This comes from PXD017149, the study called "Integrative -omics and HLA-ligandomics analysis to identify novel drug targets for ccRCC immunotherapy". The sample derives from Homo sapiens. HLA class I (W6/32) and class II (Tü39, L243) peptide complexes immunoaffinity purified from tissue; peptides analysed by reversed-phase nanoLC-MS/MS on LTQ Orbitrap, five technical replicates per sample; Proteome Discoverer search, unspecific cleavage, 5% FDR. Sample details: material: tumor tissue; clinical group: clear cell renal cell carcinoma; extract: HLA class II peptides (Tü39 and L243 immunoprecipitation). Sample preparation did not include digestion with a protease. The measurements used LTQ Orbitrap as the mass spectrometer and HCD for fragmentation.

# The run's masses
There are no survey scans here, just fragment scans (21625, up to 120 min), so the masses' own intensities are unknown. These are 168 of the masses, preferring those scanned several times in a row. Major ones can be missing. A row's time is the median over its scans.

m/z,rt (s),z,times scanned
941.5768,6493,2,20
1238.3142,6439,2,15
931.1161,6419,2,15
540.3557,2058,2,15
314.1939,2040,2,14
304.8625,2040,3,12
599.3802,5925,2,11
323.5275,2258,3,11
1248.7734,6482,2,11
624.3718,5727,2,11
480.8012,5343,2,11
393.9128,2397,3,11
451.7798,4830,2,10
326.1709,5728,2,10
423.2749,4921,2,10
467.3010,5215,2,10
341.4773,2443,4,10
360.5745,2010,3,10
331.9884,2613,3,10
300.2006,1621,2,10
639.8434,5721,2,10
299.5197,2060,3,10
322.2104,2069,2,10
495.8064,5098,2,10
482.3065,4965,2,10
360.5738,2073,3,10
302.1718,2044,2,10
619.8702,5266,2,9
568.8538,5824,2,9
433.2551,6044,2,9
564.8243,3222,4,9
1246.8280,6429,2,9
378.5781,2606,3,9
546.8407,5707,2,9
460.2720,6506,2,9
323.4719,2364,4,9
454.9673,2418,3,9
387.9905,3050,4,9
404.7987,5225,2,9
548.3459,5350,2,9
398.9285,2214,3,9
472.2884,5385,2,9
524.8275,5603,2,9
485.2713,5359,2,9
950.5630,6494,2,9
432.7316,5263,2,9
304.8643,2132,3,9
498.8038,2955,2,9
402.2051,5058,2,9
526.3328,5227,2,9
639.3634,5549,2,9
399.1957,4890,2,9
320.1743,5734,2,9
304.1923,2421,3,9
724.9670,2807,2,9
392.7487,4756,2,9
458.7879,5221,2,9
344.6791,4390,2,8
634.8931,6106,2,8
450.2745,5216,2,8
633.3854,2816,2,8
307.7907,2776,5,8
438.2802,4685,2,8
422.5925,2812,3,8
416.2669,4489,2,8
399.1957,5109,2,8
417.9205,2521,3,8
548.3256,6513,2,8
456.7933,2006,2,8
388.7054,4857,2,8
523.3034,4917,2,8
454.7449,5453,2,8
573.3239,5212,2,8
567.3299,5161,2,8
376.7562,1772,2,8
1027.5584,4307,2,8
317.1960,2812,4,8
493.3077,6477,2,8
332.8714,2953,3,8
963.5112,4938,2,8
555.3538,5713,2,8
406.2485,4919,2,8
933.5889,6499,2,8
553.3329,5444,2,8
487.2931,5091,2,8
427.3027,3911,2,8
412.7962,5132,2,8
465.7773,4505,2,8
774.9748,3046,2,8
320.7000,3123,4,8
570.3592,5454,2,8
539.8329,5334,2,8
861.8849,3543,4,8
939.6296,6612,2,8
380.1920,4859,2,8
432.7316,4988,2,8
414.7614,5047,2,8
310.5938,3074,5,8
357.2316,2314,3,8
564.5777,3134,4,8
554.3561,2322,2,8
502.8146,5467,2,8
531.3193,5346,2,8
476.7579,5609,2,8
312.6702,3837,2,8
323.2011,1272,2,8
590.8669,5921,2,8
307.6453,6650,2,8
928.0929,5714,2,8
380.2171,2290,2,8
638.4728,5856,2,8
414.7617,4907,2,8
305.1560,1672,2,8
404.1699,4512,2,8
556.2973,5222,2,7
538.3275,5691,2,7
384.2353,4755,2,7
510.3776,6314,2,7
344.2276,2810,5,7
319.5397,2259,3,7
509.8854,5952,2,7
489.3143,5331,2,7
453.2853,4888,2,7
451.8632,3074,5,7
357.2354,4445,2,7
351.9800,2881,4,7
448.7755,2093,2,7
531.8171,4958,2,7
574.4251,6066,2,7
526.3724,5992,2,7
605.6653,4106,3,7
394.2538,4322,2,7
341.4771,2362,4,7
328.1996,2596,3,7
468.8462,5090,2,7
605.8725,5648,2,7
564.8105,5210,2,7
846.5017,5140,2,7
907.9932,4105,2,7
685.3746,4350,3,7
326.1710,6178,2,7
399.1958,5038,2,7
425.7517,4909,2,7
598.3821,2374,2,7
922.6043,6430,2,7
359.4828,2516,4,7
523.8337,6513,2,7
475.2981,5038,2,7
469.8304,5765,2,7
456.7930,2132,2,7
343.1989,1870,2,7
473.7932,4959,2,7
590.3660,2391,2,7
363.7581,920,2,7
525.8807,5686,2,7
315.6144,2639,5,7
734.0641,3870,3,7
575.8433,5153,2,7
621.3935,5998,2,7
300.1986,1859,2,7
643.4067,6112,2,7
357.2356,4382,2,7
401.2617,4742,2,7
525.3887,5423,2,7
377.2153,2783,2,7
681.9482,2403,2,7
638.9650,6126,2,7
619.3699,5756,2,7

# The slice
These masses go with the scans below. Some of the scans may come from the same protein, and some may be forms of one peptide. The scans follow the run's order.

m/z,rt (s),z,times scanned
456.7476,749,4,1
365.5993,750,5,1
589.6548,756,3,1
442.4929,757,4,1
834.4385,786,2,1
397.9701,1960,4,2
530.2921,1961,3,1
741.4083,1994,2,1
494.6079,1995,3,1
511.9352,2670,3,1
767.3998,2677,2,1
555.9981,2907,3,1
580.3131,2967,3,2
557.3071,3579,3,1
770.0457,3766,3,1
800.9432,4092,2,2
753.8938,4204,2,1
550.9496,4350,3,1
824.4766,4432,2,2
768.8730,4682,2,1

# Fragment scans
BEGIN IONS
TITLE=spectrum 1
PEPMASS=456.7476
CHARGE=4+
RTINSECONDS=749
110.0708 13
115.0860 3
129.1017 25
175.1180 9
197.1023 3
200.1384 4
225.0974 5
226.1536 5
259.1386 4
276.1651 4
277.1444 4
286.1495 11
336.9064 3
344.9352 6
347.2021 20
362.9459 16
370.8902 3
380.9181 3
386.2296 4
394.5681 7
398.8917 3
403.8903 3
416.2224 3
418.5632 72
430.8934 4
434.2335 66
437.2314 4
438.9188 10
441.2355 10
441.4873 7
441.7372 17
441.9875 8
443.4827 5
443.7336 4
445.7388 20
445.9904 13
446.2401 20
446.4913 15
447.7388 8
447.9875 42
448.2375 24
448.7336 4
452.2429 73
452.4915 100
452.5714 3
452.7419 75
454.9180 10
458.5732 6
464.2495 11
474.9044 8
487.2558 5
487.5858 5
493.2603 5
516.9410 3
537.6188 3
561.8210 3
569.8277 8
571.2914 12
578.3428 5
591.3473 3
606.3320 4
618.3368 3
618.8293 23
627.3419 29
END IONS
Fragment annotation: 175.1180 -> y1, 276.1651 -> y2, 347.2021 -> y3, 434.2335 -> y4, 571.2914 -> y5, 286.1495 -> y5++, 537.6188 -> y14+++, 569.8277 -> b10++, 627.3419 -> b11++, 418.5632 -> b11+++, 464.2495 -> b12+++, 493.2603 -> b13+++, 516.9410 -> b14+++, 259.1386 -> y2-NH3, 416.2224 -> y4-H2O, 277.1444 -> y5-H2O++, 197.1023 -> b2-NH3, 618.3368 -> b11-H2O++, 618.8293 -> b11-NH3++, 452.2429 -> prec-H2O++++, 452.4915 -> prec-NH3++++, 225.0974 -> HS internal, 110.0708 -> immonium H, 452.7419 -> prec-NH3++++ 13C
Top hit: GRRTLRVQGNDHSATR (probable)
Source protein: Inter-alpha-trypsin inhibitor heavy chain H4 (ITIH4, Q14624)

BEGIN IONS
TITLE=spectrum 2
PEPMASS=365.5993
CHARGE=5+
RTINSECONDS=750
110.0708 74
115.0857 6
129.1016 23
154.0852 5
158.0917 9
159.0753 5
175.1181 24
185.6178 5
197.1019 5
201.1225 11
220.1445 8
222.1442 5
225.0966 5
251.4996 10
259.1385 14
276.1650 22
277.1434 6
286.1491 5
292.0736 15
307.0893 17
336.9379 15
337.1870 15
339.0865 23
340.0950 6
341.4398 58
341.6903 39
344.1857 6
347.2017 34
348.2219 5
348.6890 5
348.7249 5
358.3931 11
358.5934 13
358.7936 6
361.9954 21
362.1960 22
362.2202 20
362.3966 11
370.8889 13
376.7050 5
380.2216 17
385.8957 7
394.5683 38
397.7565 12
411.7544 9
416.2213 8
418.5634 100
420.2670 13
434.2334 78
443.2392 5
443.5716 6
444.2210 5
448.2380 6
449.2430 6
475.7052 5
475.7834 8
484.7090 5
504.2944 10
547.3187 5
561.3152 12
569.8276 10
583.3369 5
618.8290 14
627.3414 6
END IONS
The same neutral mass as scan 1, at another charge and at about the same time. Recurring here: scan 1's b10++, b11++, b11+++, y1, y2, y3, y4 and y5++.
Fragment annotation: 175.1181 -> y1, 276.1650 -> y2, 347.2017 -> y3, 434.2334 -> y4, 286.1491 -> y5++, 185.6178 -> b3++, 420.2670 -> b7++, 569.8276 -> b10++, 380.2216 -> b10+++, 627.3414 -> b11++, 418.5634 -> b11+++, 158.0917 -> y1-NH3, 259.1385 -> y2-NH3, 416.2213 -> y4-H2O, 277.1434 -> y5-H2O++, 484.7090 -> y9-NH3++, 197.1019 -> b2-NH3, 362.2202 -> b6-NH3++, 411.7544 -> b7-NH3++, 475.7834 -> b8-NH3++, 504.2944 -> b9-NH3++, 561.3152 -> b10-NH3++, 618.8290 -> b11-NH3++, 361.9954 -> prec-H2O^5, 362.1960 -> prec-NH3^5, 159.0753 -> SA internal, 225.0966 -> HS internal, 110.0708 -> immonium H, 362.3966 -> prec-NH3^5 13C
Top hit: GRRTLRVQGNDHSATR (confident)
Source protein: Inter-alpha-trypsin inhibitor heavy chain H4 (ITIH4, Q14624)

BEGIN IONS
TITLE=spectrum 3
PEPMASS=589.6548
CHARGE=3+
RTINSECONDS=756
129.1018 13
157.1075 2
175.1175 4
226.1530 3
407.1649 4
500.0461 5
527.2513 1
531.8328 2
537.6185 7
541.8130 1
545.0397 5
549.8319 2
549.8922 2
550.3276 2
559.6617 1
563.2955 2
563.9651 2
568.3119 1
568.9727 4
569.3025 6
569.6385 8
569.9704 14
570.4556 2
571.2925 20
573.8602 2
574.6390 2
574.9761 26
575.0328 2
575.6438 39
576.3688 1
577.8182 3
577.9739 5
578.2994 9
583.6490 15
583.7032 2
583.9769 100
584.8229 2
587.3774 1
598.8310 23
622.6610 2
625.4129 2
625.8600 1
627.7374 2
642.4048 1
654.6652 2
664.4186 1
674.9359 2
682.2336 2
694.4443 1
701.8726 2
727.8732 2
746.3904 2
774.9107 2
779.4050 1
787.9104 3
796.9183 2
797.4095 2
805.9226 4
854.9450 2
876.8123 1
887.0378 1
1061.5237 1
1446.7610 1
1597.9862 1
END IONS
Against scan 2, this peptide measures about 57.02 Da lighter. Recurring here: scan 2's y1. Moved by the same mass, divided by the ion's charge: scan 2's b3++ to 157.1075 (b2++ here), b11++ to 598.8310 (b10++ here).
Fragment annotation: 175.1175 -> y1, 571.2925 -> y5, 727.8732 -> y13++, 805.9226 -> y14++, 537.6185 -> y14+++, 157.1075 -> b2++, 598.8310 -> b10++, 746.3904 -> b13++, 796.9183 -> b14++, 797.4095 -> y14-NH3++, 701.8726 -> b12-H2O++, 787.9104 -> b14-H2O++, 583.6490 -> prec-H2O+++, 583.9769 -> prec-NH3+++
Top hit: RRTLRVQGNDHSATR (probable)
Source protein: Inter-alpha-trypsin inhibitor heavy chain H4 (ITIH4, Q14624)

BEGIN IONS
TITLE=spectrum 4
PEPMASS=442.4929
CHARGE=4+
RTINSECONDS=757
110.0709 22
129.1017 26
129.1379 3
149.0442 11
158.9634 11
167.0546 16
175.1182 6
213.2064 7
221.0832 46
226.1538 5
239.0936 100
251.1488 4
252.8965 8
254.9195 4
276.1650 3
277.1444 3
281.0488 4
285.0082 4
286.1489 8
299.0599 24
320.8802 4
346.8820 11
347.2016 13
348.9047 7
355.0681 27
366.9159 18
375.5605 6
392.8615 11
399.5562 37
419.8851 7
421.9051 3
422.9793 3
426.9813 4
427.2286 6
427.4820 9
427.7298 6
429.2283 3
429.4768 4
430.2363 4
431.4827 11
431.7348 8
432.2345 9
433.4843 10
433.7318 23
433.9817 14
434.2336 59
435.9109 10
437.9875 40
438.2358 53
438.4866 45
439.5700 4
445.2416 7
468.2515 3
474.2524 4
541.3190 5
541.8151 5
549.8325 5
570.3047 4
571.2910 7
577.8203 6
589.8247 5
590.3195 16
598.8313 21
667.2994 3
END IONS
The same neutral mass as scan 3, in a different charge state and at about the same time. Recurring here: that scan's b10++, y1 and y5.
Fragment annotation: 175.1182 -> y1, 276.1650 -> y2, 347.2016 -> y3, 434.2336 -> y4, 571.2910 -> y5, 286.1489 -> y5++, 541.3190 -> b9++, 598.8313 -> b10++, 399.5562 -> b10+++, 445.2416 -> b11+++, 474.2524 -> b12+++, 277.1444 -> y5-H2O++, 589.8247 -> b10-H2O++, 590.3195 -> b10-NH3++, 437.9875 -> prec-H2O++++, 438.2358 -> prec-NH3++++, 110.0709 -> immonium H, 438.4866 -> prec-NH3++++ 13C, 541.8151 -> b9++ 13C
Top hit: RRTLRVQGNDHSATR (probable)
Source protein: Inter-alpha-trypsin inhibitor heavy chain H4 (ITIH4, Q14624)

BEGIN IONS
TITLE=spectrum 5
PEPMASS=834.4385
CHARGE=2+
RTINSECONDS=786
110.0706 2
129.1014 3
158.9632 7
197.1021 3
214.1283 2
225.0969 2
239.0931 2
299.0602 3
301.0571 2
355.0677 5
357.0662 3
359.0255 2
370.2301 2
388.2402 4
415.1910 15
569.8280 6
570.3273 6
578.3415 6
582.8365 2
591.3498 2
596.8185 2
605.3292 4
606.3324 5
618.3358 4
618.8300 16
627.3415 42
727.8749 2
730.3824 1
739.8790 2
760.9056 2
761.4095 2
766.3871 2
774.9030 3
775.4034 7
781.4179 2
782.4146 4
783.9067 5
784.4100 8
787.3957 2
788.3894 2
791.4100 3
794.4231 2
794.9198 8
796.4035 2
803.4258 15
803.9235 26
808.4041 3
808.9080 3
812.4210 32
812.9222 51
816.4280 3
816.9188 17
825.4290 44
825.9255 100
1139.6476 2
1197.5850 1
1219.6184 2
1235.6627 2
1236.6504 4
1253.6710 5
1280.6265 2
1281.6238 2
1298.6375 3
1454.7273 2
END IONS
Compared with scan 1, this peptide measures about 156.10 Da lighter. Recurring here: scan 1's b10++ and b11++. Shifted by that mass: that scan's y5 to 415.1910 (y4 here).
Fragment annotation: 415.1910 -> y4, 1197.5850 -> y11, 1298.6375 -> y12, 1454.7273 -> y13, 727.8749 -> y13++, 214.1283 -> b2, 370.2301 -> b3, 569.8280 -> b10++, 1253.6710 -> b11, 627.3415 -> b11++, 774.9030 -> b14++, 1280.6265 -> y12-H2O, 197.1021 -> b2-NH3, 1235.6627 -> b11-H2O, 1236.6504 -> b11-NH3, 618.3358 -> b11-H2O++, 618.8300 -> b11-NH3++, 730.3824 -> b13-H2O++, 766.3871 -> b14-NH3++, 825.4290 -> prec-H2O++, 825.9255 -> prec-NH3++, 225.0969 -> HS internal, 110.0706 -> immonium H, 570.3273 -> b10++ 13C, 1281.6238 -> y12-H2O 13C
Top hit: GRRTLRVQGNDHSAT (probable)
Source protein: Inter-alpha-trypsin inhibitor heavy chain H4 (ITIH4, Q14624)

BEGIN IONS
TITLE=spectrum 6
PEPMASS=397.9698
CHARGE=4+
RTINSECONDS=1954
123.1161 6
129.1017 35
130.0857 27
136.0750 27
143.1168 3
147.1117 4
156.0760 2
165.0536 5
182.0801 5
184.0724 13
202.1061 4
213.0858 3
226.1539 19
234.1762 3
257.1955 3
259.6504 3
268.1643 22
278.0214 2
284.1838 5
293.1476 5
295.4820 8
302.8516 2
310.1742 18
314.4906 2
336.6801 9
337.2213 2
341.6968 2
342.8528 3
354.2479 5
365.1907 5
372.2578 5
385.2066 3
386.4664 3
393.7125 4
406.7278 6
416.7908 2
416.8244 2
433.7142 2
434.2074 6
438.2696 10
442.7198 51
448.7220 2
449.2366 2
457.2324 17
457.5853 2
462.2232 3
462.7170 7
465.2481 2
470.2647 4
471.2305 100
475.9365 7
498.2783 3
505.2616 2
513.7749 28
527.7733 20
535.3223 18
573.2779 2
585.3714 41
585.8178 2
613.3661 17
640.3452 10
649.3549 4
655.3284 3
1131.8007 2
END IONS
Fragment annotation: 182.0801 -> y1, 310.1742 -> y2, 438.2696 -> y3, 535.3223 -> y4, 268.1643 -> y4++, 213.0858 -> b2, 336.6801 -> b5++, 385.2066 -> b6++, 442.7198 -> b7++, 295.4820 -> b7+++, 471.2305 -> b8++, 314.4906 -> b8+++, 527.7733 -> b9++, 640.3452 -> b11++, 293.1476 -> y2-NH3, 259.6504 -> y4-NH3++, 655.3284 -> b5-NH3, 433.7142 -> b7-H2O++, 434.2074 -> b7-NH3++, 462.2232 -> b8-H2O++, 462.7170 -> b8-NH3++, 393.7125 -> prec-NH3++++, 226.1539 -> PK internal, 257.1955 -> KK internal, 354.2479 -> PKK internal, 136.0750 -> immonium Y
Top hit: PDRFRPDGLPKKY (confident)
Source protein: Serum amyloid A-4 protein (SAA4, P35542)

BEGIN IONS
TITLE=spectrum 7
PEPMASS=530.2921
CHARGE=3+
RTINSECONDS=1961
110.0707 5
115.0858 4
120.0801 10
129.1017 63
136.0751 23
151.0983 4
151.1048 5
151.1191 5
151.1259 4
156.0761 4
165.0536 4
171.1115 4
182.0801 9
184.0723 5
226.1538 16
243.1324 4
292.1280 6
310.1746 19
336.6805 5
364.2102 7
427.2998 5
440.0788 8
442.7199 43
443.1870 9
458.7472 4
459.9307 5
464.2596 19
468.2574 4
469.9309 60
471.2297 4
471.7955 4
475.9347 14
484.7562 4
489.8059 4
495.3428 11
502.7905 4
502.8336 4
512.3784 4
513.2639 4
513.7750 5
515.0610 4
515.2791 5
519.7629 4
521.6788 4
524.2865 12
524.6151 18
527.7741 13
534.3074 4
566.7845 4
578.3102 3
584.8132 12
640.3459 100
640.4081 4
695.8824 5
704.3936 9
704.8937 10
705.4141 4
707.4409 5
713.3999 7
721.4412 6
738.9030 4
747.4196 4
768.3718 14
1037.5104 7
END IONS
The same neutral mass as scan 6, at another charge and at about the same time. Recurring here: that scan's b5++, b7++, b8++, b9++, b11++, y1 and y2.
Fragment annotation: 182.0801 -> y1, 310.1746 -> y2, 336.6805 -> b5++, 442.7199 -> b7++, 471.2297 -> b8++, 527.7741 -> b9++, 640.3459 -> b11++, 704.3936 -> b12++, 1037.5104 -> b9-NH3, 695.8824 -> b12-NH3++, 524.2865 -> prec-H2O+++, 524.6151 -> prec-NH3+++, 171.1115 -> GL internal, 226.1538 -> PK internal, 120.0801 -> immonium F, 136.0751 -> immonium Y, 704.8937 -> b12++ 13C
Top hit: PDRFRPDGLPKKY (confident)
Source protein: Serum amyloid A-4 protein (SAA4, P35542)

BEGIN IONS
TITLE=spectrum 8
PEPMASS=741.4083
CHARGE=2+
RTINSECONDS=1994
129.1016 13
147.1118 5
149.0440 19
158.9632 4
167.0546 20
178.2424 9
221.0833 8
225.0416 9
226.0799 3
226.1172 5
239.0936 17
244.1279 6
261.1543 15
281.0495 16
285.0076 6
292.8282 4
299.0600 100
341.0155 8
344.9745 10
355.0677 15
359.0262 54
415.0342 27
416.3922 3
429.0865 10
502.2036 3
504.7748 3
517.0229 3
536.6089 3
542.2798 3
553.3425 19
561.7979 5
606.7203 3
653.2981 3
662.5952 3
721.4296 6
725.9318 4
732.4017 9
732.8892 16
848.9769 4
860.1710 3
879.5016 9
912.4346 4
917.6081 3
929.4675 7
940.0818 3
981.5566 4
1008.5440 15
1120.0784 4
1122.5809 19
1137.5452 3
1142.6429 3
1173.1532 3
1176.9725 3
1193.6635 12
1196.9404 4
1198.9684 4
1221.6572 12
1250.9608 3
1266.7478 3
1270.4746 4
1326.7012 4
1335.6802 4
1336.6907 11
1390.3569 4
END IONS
Fragment annotation: 147.1118 -> y1, 261.1543 -> y2, 929.4675 -> y9, 553.3425 -> b5, 721.4296 -> b7, 879.5016 -> b9, 1008.5440 -> b10, 504.7748 -> b10++, 1122.5809 -> b11, 561.7979 -> b11++, 1221.6572 -> b12, 1335.6802 -> b13, 129.1016 -> y1-H2O, 244.1279 -> y2-NH3, 912.4346 -> y9-NH3, 1193.6635 -> a12, 732.4017 -> prec-H2O++, 732.8892 -> prec-NH3++
Top hit: RPSLVPASAENVNK (confident)
Source protein: Inter-alpha-trypsin inhibitor heavy chain H4 (ITIH4, Q14624)

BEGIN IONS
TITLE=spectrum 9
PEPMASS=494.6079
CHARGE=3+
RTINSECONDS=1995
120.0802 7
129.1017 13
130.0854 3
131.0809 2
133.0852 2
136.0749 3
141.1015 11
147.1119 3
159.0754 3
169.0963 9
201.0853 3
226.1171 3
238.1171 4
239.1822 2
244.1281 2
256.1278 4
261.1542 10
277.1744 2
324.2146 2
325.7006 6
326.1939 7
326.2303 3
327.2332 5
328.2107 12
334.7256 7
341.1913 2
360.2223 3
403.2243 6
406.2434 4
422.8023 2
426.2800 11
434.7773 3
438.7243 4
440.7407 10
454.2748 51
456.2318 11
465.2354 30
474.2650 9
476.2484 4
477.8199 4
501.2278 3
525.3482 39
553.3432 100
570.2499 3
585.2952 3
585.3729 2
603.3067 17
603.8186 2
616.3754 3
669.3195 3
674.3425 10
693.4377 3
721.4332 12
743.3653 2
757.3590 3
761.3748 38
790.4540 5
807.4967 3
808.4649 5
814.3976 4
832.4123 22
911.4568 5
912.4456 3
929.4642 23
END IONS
Same neutral mass as scan 8, at another charge and at about the same time. Shared peaks include that scan's b5, b7, y1, y2 and y9.
Fragment annotation: 147.1119 -> y1, 261.1542 -> y2, 131.0809 -> y2++, 360.2223 -> y3, 474.2650 -> y4, 603.3067 -> y5, 674.3425 -> y6, 761.3748 -> y7, 832.4123 -> y8, 929.4642 -> y9, 465.2354 -> y9++, 341.1913 -> b3, 454.2748 -> b4, 553.3432 -> b5, 277.1744 -> b5++, 325.7006 -> b6++, 721.4332 -> b7, 808.4649 -> b8, 129.1017 -> y1-H2O, 130.0854 -> y1-NH3, 244.1281 -> y2-NH3, 585.2952 -> y5-H2O, 743.3653 -> y7-H2O, 814.3976 -> y8-H2O, 911.4568 -> y9-H2O, 912.4456 -> y9-NH3, 456.2318 -> y9-H2O++, 790.4540 -> b8-H2O, 426.2800 -> a4, 525.3482 -> a5, 693.4377 -> a7, 141.1015 -> PA-CO internal, 159.0754 -> AS internal, 169.0963 -> PA internal, 201.0853 -> AE internal, 238.1171 -> PAS-H2O internal, 256.1278 -> PAS internal, 570.2499 -> PASAEN internal
Top hit: RPSLVPASAENVNK (confident)
Source protein: Inter-alpha-trypsin inhibitor heavy chain H4 (ITIH4, Q14624)

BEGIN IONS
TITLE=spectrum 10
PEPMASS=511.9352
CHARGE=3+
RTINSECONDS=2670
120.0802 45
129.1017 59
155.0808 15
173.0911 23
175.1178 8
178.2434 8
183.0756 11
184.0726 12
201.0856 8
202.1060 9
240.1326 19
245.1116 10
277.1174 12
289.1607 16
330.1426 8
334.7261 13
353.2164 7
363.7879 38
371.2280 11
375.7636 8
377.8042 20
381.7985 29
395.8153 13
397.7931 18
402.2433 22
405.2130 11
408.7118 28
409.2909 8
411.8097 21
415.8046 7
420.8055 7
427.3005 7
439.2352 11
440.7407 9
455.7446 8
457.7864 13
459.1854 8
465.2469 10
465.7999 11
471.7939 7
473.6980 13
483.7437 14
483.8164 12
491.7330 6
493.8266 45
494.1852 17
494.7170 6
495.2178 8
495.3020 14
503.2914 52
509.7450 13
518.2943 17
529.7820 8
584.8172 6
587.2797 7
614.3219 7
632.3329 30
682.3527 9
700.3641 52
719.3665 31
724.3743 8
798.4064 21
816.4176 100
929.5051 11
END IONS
Fragment annotation: 175.1178 -> y1, 289.1607 -> y2, 402.2433 -> y3, 503.2914 -> y4, 632.3329 -> y5, 719.3665 -> y6, 816.4176 -> y7, 408.7118 -> y7++, 929.5051 -> y8, 201.0856 -> b2, 614.3219 -> y5-H2O, 584.8172 -> y10-H2O++, 183.0756 -> b2-H2O, 330.1426 -> b3-H2O, 459.1854 -> b4-H2O, 587.2797 -> b5-H2O, 700.3641 -> b6-H2O, 798.4064 -> b7-NH3, 173.0911 -> a2, 277.1174 -> FE internal, 353.2164 -> EKI-H2O internal, 371.2280 -> EKI internal, 405.2130 -> FEK internal, 518.2943 -> FEKI internal, 120.0802 -> immonium F
Top hit: EAFEKIPSETLNR (confident)
Source protein: Transforming growth factor-beta-induced protein ig-h3 (TGFBI, Q15582)

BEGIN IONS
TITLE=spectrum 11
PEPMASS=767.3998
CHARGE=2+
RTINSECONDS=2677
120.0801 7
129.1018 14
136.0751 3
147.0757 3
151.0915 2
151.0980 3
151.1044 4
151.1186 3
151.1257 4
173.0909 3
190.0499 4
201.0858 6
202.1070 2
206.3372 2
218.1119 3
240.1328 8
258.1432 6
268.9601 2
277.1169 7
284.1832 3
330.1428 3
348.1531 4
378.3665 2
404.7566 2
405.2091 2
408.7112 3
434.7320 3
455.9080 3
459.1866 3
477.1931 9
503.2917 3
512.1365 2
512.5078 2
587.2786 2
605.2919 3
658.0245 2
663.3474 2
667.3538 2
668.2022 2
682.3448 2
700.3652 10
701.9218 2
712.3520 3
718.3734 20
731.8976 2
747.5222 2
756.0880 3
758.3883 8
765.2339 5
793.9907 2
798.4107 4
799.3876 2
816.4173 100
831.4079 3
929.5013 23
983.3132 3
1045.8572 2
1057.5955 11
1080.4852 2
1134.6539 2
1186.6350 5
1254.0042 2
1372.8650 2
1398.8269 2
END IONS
Same neutral mass as scan 10, at another charge and at about the same time. The peaks in common include that scan's b2, y4, y7, y7++ and y8.
Fragment annotation: 503.2917 -> y4, 816.4173 -> y7, 408.7112 -> y7++, 929.5013 -> y8, 1057.5955 -> y9, 1186.6350 -> y10, 667.3538 -> y11++, 201.0858 -> b2, 348.1531 -> b3, 477.1931 -> b4, 605.2919 -> b5, 718.3734 -> b6, 799.3876 -> y7-NH3, 330.1428 -> b3-H2O, 459.1866 -> b4-H2O, 587.2786 -> b5-H2O, 700.3652 -> b6-H2O, 173.0909 -> a2, 758.3883 -> prec-H2O++, 240.1328 -> EK-H2O internal, 258.1432 -> EK internal, 277.1169 -> FE internal, 405.2091 -> FEK internal, 120.0801 -> immonium F
Top hit: EAFEKIPSETLNR (confident)
Source protein: Transforming growth factor-beta-induced protein ig-h3 (TGFBI, Q15582)

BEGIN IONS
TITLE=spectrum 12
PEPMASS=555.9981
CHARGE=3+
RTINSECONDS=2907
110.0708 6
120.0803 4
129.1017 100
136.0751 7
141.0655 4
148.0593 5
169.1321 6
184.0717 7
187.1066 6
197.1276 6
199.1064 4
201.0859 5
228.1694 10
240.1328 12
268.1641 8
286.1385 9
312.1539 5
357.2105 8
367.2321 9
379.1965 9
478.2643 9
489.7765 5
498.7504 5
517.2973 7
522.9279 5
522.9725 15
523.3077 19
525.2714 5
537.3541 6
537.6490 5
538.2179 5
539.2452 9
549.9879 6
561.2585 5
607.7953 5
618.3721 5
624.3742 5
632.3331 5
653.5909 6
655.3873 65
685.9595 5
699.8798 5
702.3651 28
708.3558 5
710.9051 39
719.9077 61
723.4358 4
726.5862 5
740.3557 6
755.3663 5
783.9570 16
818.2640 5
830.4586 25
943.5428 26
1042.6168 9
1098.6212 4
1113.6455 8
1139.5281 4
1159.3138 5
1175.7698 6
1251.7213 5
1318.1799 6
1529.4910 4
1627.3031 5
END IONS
Fragment annotation: 702.3651 -> y6, 830.4586 -> y7, 943.5428 -> y8, 1042.6168 -> y9, 1113.6455 -> y10, 655.3873 -> y12++, 719.9077 -> y13++, 783.9570 -> y14++, 522.9725 -> y14+++, 228.1694 -> b2, 357.2105 -> b3, 624.3742 -> b6, 723.4358 -> b7, 710.9051 -> y13-H2O++, 268.1641 -> b5-H2O++, 549.9879 -> prec-H2O+++, 169.1321 -> PV-CO internal, 197.1276 -> PV internal, 367.2321 -> PVAV internal, 523.3077 -> y14+++ 13C
Top hit: VKEPVAVLKANRVWG (confident)
Source protein: Beta-hexosaminidase subunit beta (HEXB, P07686)

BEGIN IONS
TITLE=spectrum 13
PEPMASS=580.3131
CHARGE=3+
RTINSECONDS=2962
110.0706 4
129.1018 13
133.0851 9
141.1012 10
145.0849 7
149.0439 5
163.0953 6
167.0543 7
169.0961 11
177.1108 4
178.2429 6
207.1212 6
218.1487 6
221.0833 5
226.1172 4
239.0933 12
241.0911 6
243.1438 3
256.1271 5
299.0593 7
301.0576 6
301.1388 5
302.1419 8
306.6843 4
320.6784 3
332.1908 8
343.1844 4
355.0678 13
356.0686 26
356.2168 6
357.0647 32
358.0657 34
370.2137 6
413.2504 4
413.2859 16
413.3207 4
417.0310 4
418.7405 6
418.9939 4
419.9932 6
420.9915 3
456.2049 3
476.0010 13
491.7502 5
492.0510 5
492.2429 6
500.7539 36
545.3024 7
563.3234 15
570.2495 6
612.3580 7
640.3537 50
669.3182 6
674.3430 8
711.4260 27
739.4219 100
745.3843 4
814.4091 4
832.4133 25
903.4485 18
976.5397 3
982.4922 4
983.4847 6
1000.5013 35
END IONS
Fragment annotation: 218.1487 -> y2, 332.1908 -> y3, 545.3024 -> y5, 674.3430 -> y6, 745.3843 -> y7, 832.4133 -> y8, 903.4485 -> y9, 1000.5013 -> y10, 500.7539 -> y10++, 343.1844 -> b2, 640.3537 -> b5, 320.6784 -> b5++, 739.4219 -> b6, 370.2137 -> b6++, 418.7405 -> b7++, 413.2504 -> y4-H2O, 814.4091 -> y8-H2O, 982.4922 -> y10-H2O, 491.7502 -> y10-H2O++, 492.2429 -> y10-NH3++, 976.5397 -> b9-H2O, 612.3580 -> a5, 711.4260 -> a6, 141.1012 -> PA-CO internal, 169.0961 -> PA internal, 243.1438 -> NK internal, 256.1271 -> PAS internal, 456.2049 -> PASAE internal, 570.2495 -> PASAEN internal
Top hit: WRPSLVPASAENVNKA (confident)
Source protein: Inter-alpha-trypsin inhibitor heavy chain H4 (ITIH4, Q14624)

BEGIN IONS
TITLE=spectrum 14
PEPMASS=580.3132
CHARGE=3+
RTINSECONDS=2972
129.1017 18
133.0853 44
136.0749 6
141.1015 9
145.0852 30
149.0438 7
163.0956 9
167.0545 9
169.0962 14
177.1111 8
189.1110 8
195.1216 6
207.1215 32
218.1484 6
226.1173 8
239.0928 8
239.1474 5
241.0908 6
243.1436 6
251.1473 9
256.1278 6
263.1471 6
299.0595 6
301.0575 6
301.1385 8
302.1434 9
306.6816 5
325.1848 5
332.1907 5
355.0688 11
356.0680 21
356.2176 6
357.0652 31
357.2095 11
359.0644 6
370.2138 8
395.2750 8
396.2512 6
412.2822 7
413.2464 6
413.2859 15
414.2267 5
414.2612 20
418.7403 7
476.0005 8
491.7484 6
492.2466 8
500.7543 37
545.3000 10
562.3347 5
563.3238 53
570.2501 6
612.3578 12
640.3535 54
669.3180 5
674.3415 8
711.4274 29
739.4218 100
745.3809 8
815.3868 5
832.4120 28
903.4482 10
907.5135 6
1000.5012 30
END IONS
Same precursor as scan 13 and at about the same time. The peaks in common include that scan's y3, y5, y6, y7, y8, y9, y10 and y10++.
Fragment annotation: 218.1484 -> y2, 332.1907 -> y3, 545.3000 -> y5, 674.3415 -> y6, 745.3809 -> y7, 832.4120 -> y8, 903.4482 -> y9, 1000.5012 -> y10, 500.7543 -> y10++, 640.3535 -> b5, 739.4218 -> b6, 370.2138 -> b6++, 418.7403 -> b7++, 907.5135 -> b8, 413.2464 -> y4-H2O, 815.3868 -> y8-NH3, 491.7484 -> y10-H2O++, 612.3578 -> a5, 711.4274 -> a6, 256.1278 -> PAS internal, 570.2501 -> PASAEN internal
Top hit: WRPSLVPASAENVNKA (confident)
Source protein: Inter-alpha-trypsin inhibitor heavy chain H4 (ITIH4, Q14624)

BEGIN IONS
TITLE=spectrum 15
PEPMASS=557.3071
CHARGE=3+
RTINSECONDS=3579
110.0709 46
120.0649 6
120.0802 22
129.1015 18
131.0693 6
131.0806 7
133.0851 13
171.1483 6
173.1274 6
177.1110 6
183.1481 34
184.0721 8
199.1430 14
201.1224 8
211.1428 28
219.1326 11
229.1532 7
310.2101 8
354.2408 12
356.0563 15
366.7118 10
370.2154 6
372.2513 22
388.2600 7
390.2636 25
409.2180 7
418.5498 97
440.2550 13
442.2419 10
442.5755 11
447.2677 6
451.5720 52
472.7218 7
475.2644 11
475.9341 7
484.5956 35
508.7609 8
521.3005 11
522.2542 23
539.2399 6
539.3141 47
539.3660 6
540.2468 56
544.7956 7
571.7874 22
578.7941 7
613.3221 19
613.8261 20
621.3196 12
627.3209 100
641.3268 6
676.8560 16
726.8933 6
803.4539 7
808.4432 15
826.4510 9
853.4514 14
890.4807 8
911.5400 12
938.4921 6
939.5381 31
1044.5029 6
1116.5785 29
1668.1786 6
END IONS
Fragment annotation: 120.0649 -> y1, 219.1326 -> y2, 938.4921 -> y9, 211.1428 -> b2, 310.2101 -> b3, 366.7118 -> b6++, 803.4539 -> b7, 890.4807 -> b8, 1116.5785 -> b10, 627.3209 -> b11++, 676.8560 -> b12++, 201.1224 -> y2-H2O, 183.1481 -> a2, 110.0709 -> immonium H
Top hit: PLVWVHASPEHVVVT (confident)
Source protein: Inter-alpha-trypsin inhibitor heavy chain H4 (ITIH4, Q14624)

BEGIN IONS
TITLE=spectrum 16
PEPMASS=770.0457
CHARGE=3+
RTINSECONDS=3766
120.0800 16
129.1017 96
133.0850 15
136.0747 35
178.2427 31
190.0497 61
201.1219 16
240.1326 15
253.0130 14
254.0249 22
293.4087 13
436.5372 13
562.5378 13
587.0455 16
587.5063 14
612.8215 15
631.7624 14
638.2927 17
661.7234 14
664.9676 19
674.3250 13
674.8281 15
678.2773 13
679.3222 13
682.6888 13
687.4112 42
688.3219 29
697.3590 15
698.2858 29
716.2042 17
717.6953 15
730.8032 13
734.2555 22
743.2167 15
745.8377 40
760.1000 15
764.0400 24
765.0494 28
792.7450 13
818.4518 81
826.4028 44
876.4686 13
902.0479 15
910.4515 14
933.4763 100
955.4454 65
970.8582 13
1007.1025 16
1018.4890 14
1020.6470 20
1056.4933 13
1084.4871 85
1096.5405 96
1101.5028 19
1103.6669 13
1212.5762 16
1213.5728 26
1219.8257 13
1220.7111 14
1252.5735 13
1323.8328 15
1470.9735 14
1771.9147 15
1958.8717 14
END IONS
Fragment annotation: 687.4112 -> y7, 818.4518 -> y8, 933.4763 -> y9, 1096.5405 -> y10, 612.8215 -> y11++, 697.3590 -> b6, 826.4028 -> b7, 955.4454 -> b8, 1084.4871 -> b9, 1212.5762 -> b10, 688.3219 -> b11++, 745.8377 -> b12++, 679.3222 -> b11-H2O++, 1056.4933 -> a9, 764.0400 -> prec-H2O+++, 201.1219 -> SL internal, 136.0747 -> immonium Y
Top hit: [+42.0106]-SNPRSLEEEKYDMSGARLAL (probable)
Source protein: Caspase-14 (CASP14, P31944), a common contaminant

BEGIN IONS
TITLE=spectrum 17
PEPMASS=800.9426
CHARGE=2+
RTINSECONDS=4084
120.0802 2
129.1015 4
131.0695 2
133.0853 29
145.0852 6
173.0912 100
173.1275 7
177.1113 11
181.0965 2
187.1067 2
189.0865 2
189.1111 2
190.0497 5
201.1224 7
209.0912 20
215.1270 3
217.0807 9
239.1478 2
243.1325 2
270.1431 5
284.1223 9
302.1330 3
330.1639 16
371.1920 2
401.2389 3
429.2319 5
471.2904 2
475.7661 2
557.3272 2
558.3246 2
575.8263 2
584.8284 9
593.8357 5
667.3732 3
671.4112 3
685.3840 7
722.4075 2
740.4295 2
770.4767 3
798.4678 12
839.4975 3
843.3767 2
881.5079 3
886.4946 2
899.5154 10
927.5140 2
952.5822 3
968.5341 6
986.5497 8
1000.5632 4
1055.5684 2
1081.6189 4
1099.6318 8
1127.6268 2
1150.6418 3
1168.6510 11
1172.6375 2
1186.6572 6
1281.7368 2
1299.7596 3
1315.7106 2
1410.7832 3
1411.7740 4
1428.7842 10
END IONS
Fragment annotation: 173.0912 -> y2, 302.1330 -> y3, 1172.6375 -> y11, 217.0807 -> b2, 330.1639 -> b3, 429.2319 -> b4, 557.3272 -> b5, 685.3840 -> b6, 798.4678 -> b7, 899.5154 -> b8, 986.5497 -> b9, 1099.6318 -> b10, 1186.6572 -> b11, 593.8357 -> b11++, 1428.7842 -> b13, 284.1223 -> y3-H2O, 667.3732 -> b6-H2O, 881.5079 -> b8-H2O, 968.5341 -> b9-H2O, 1081.6189 -> b10-H2O, 1168.6510 -> b11-H2O, 584.8284 -> b11-H2O++, 1281.7368 -> b12-H2O, 1410.7832 -> b13-H2O, 189.0865 -> a2, 401.2389 -> a4, 770.4767 -> a7, 173.1275 -> SI-CO internal, 201.1224 -> SI internal, 243.1325 -> EI internal, 471.2904 -> KQIT internal, 1411.7740 -> b13-H2O 13C
Top hit: SEIVKQITSISIEPG (confident)
Source protein: Small ribosomal subunit protein uS10 (RPS20, P60866)

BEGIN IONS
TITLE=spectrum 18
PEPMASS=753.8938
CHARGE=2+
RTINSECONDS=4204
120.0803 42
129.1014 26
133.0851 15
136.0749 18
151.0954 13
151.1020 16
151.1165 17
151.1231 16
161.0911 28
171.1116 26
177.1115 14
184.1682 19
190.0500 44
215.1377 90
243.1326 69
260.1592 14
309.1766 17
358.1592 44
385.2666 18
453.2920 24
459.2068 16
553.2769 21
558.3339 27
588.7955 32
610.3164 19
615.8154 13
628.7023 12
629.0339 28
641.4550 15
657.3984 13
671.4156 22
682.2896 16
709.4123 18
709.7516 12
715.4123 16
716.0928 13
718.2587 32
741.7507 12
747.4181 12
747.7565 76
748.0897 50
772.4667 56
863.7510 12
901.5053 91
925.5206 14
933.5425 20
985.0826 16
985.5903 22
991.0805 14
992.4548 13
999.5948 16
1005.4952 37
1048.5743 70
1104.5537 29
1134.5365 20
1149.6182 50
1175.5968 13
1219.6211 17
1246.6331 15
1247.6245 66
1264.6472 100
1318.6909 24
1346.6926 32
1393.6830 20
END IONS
Fragment annotation: 161.0911 -> y2, 260.1592 -> y3, 558.3339 -> y6, 671.4156 -> y7, 772.4667 -> y8, 901.5053 -> y9, 1048.5743 -> y10, 1149.6182 -> y11, 1264.6472 -> y12, 1393.6830 -> y13, 243.1326 -> b2, 358.1592 -> b3, 459.2068 -> b4, 553.2769 -> b9++, 588.7955 -> b10++, 1247.6245 -> b11, 1346.6926 -> b12, 1246.6331 -> y12-H2O, 215.1377 -> a2, 1219.6211 -> a11, 1318.6909 -> a12, 171.1116 -> AV internal, 120.0803 -> immonium F
Top hit: IEDTFETLRAAVAA (confident)
Source protein: Transforming growth factor-beta-induced protein ig-h3 (TGFBI, Q15582)

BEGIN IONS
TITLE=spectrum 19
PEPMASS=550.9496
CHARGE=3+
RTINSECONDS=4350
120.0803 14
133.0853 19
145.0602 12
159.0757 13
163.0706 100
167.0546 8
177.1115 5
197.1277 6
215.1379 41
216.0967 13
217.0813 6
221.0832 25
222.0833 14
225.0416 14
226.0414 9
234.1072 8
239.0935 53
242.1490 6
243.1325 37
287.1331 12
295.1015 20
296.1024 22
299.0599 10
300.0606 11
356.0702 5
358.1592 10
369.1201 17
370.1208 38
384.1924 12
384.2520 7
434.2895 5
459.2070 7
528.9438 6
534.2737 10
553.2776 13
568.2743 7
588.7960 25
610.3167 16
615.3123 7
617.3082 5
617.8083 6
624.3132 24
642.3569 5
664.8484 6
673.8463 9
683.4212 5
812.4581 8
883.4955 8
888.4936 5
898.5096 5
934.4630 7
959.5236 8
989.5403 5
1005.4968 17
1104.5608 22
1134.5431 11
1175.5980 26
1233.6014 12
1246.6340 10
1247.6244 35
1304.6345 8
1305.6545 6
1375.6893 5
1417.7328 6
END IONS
Relative to scan 18, the neutral mass is about 144.05 Da heavier. The peaks in common include scan 18's b2, b3, b4, b9++, b10++ and b11.
Fragment annotation: 163.0706 -> y2, 234.1072 -> y3, 243.1325 -> b2, 358.1592 -> b3, 459.2070 -> b4, 553.2776 -> b9++, 588.7960 -> b10++, 1247.6244 -> b11, 624.3132 -> b11++, 673.8463 -> b12++, 1417.7328 -> b13, 145.0602 -> y2-H2O, 216.0967 -> y3-H2O, 287.1331 -> y4-H2O, 898.5096 -> y10-H2O, 1175.5980 -> y12-NH3, 615.3123 -> b11-H2O++, 664.8484 -> b12-H2O++, 215.1379 -> a2, 159.0757 -> AS internal, 217.0813 -> DT internal, 242.1490 -> AAV internal, 120.0803 -> immonium F
Top hit: IEDTFETLRAAVAASG (confident)
Source protein: Transforming growth factor-beta-induced protein ig-h3 (TGFBI, Q15582)

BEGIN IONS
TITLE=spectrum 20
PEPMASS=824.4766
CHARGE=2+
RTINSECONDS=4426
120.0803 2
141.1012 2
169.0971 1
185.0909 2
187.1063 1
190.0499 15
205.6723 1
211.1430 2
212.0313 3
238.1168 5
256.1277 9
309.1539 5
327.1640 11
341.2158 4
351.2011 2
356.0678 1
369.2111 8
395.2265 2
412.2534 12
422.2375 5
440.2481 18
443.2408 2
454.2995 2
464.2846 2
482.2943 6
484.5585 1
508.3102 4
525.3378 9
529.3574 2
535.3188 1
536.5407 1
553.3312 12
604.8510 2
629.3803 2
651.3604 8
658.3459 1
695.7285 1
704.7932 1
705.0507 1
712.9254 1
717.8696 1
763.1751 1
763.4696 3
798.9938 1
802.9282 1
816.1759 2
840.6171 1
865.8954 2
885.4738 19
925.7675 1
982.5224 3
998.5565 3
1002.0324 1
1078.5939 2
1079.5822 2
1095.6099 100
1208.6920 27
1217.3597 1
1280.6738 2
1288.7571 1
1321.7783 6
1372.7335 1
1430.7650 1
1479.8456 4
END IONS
Fragment annotation: 885.4738 -> y8, 443.2408 -> y8++, 998.5565 -> y9, 1095.6099 -> y10, 1208.6920 -> y11, 604.8510 -> y11++, 1321.7783 -> y12, 1479.8456 -> y14, 169.0971 -> b2, 256.1277 -> b3, 327.1640 -> b4, 440.2481 -> b5, 553.3312 -> b6, 763.4696 -> b8, 238.1168 -> b3-H2O, 309.1539 -> b4-H2O, 422.2375 -> b5-H2O, 535.3188 -> b6-H2O, 141.1012 -> a2, 412.2534 -> a5, 525.3378 -> a6, 185.0909 -> PS internal, 187.1063 -> SV internal, 211.1430 -> LP internal, 369.2111 -> PSAI internal, 482.2943 -> PSAIL internal
Top hit: APSAILPLPGQSVERL (probable)
Source protein: Inter-alpha-trypsin inhibitor heavy chain H4 (ITIH4, Q14624)

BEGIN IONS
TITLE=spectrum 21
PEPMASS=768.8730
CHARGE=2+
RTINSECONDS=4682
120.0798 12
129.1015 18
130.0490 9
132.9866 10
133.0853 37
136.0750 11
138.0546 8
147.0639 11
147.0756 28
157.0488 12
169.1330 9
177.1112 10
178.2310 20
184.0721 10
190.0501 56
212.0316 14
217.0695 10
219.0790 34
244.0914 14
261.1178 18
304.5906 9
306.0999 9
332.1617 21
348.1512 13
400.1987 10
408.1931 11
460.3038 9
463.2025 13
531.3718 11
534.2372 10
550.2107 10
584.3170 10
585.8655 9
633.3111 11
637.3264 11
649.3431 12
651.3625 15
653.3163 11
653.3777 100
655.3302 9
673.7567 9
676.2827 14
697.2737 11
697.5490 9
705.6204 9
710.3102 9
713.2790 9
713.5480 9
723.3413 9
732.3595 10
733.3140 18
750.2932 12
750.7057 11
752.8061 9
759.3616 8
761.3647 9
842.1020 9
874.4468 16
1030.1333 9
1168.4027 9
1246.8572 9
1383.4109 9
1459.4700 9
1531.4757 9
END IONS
Fragment annotation: 147.0756 -> y1, 261.1178 -> y2, 348.1512 -> y3, 550.2107 -> y5, 219.0790 -> b2, 332.1617 -> b3, 463.2025 -> b4, 534.2372 -> b5, 633.3111 -> b6, 761.3647 -> b7, 874.4468 -> b8, 130.0490 -> y1-NH3, 244.0914 -> y2-NH3
Top hit: AM[+15.9949]LMAVQLLDSSNQ (confident)
Source protein: Inter-alpha-trypsin inhibitor heavy chain H4 (ITIH4, Q14624)

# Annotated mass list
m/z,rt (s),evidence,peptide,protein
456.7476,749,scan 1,GRRTLRVQGNDHSATR,ITIH4
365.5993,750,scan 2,GRRTLRVQGNDHSATR,ITIH4
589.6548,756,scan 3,RRTLRVQGNDHSATR,ITIH4
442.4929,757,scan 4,RRTLRVQGNDHSATR,ITIH4
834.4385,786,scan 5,GRRTLRVQGNDHSAT,ITIH4
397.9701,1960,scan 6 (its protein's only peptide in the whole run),PDRFRPDGLPKKY,SAA4 (rests on one peptide)
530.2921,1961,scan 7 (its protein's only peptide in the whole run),PDRFRPDGLPKKY,SAA4 (rests on one peptide)
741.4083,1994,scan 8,RPSLVPASAENVNK,ITIH4
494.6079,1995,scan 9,RPSLVPASAENVNK,ITIH4
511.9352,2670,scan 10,EAFEKIPSETLNR,TGFBI
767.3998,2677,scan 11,EAFEKIPSETLNR,TGFBI
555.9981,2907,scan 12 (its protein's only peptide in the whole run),VKEPVAVLKANRVWG,HEXB (rests on one peptide)
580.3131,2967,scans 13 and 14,WRPSLVPASAENVNKA,ITIH4
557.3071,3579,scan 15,PLVWVHASPEHVVVT,ITIH4
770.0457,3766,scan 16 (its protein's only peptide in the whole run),[+42.0106]-SNPRSLEEEKYDMSGARLAL,"CASP14, a contaminant (rests on one peptide)"
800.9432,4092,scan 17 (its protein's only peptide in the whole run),SEIVKQITSISIEPG,RPS20 (rests on one peptide)
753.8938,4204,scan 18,IEDTFETLRAAVAA,TGFBI
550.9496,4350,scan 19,IEDTFETLRAAVAASG,TGFBI
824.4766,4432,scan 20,APSAILPLPGQSVERL,ITIH4
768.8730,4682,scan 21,AM[+15.9949]LMAVQLLDSSNQ,ITIH4

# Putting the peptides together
- Scans 1, 2, 3, 4, 5, 8, 9, 13, 14, 15, 20 and 21: 8 peptides of Inter-alpha-trypsin inhibitor heavy chain H4 (ITIH4, Q14624). These scans cover residues 322-337, 355-368, 731-746, 790-804 and 893-908 of its 930 residues.
- Scans 10, 11, 18 and 19: 3 peptides of Transforming growth factor-beta-induced protein ig-h3 (TGFBI, Q15582). These scans cover residues 249-264 and 283-295 of its 683 residues.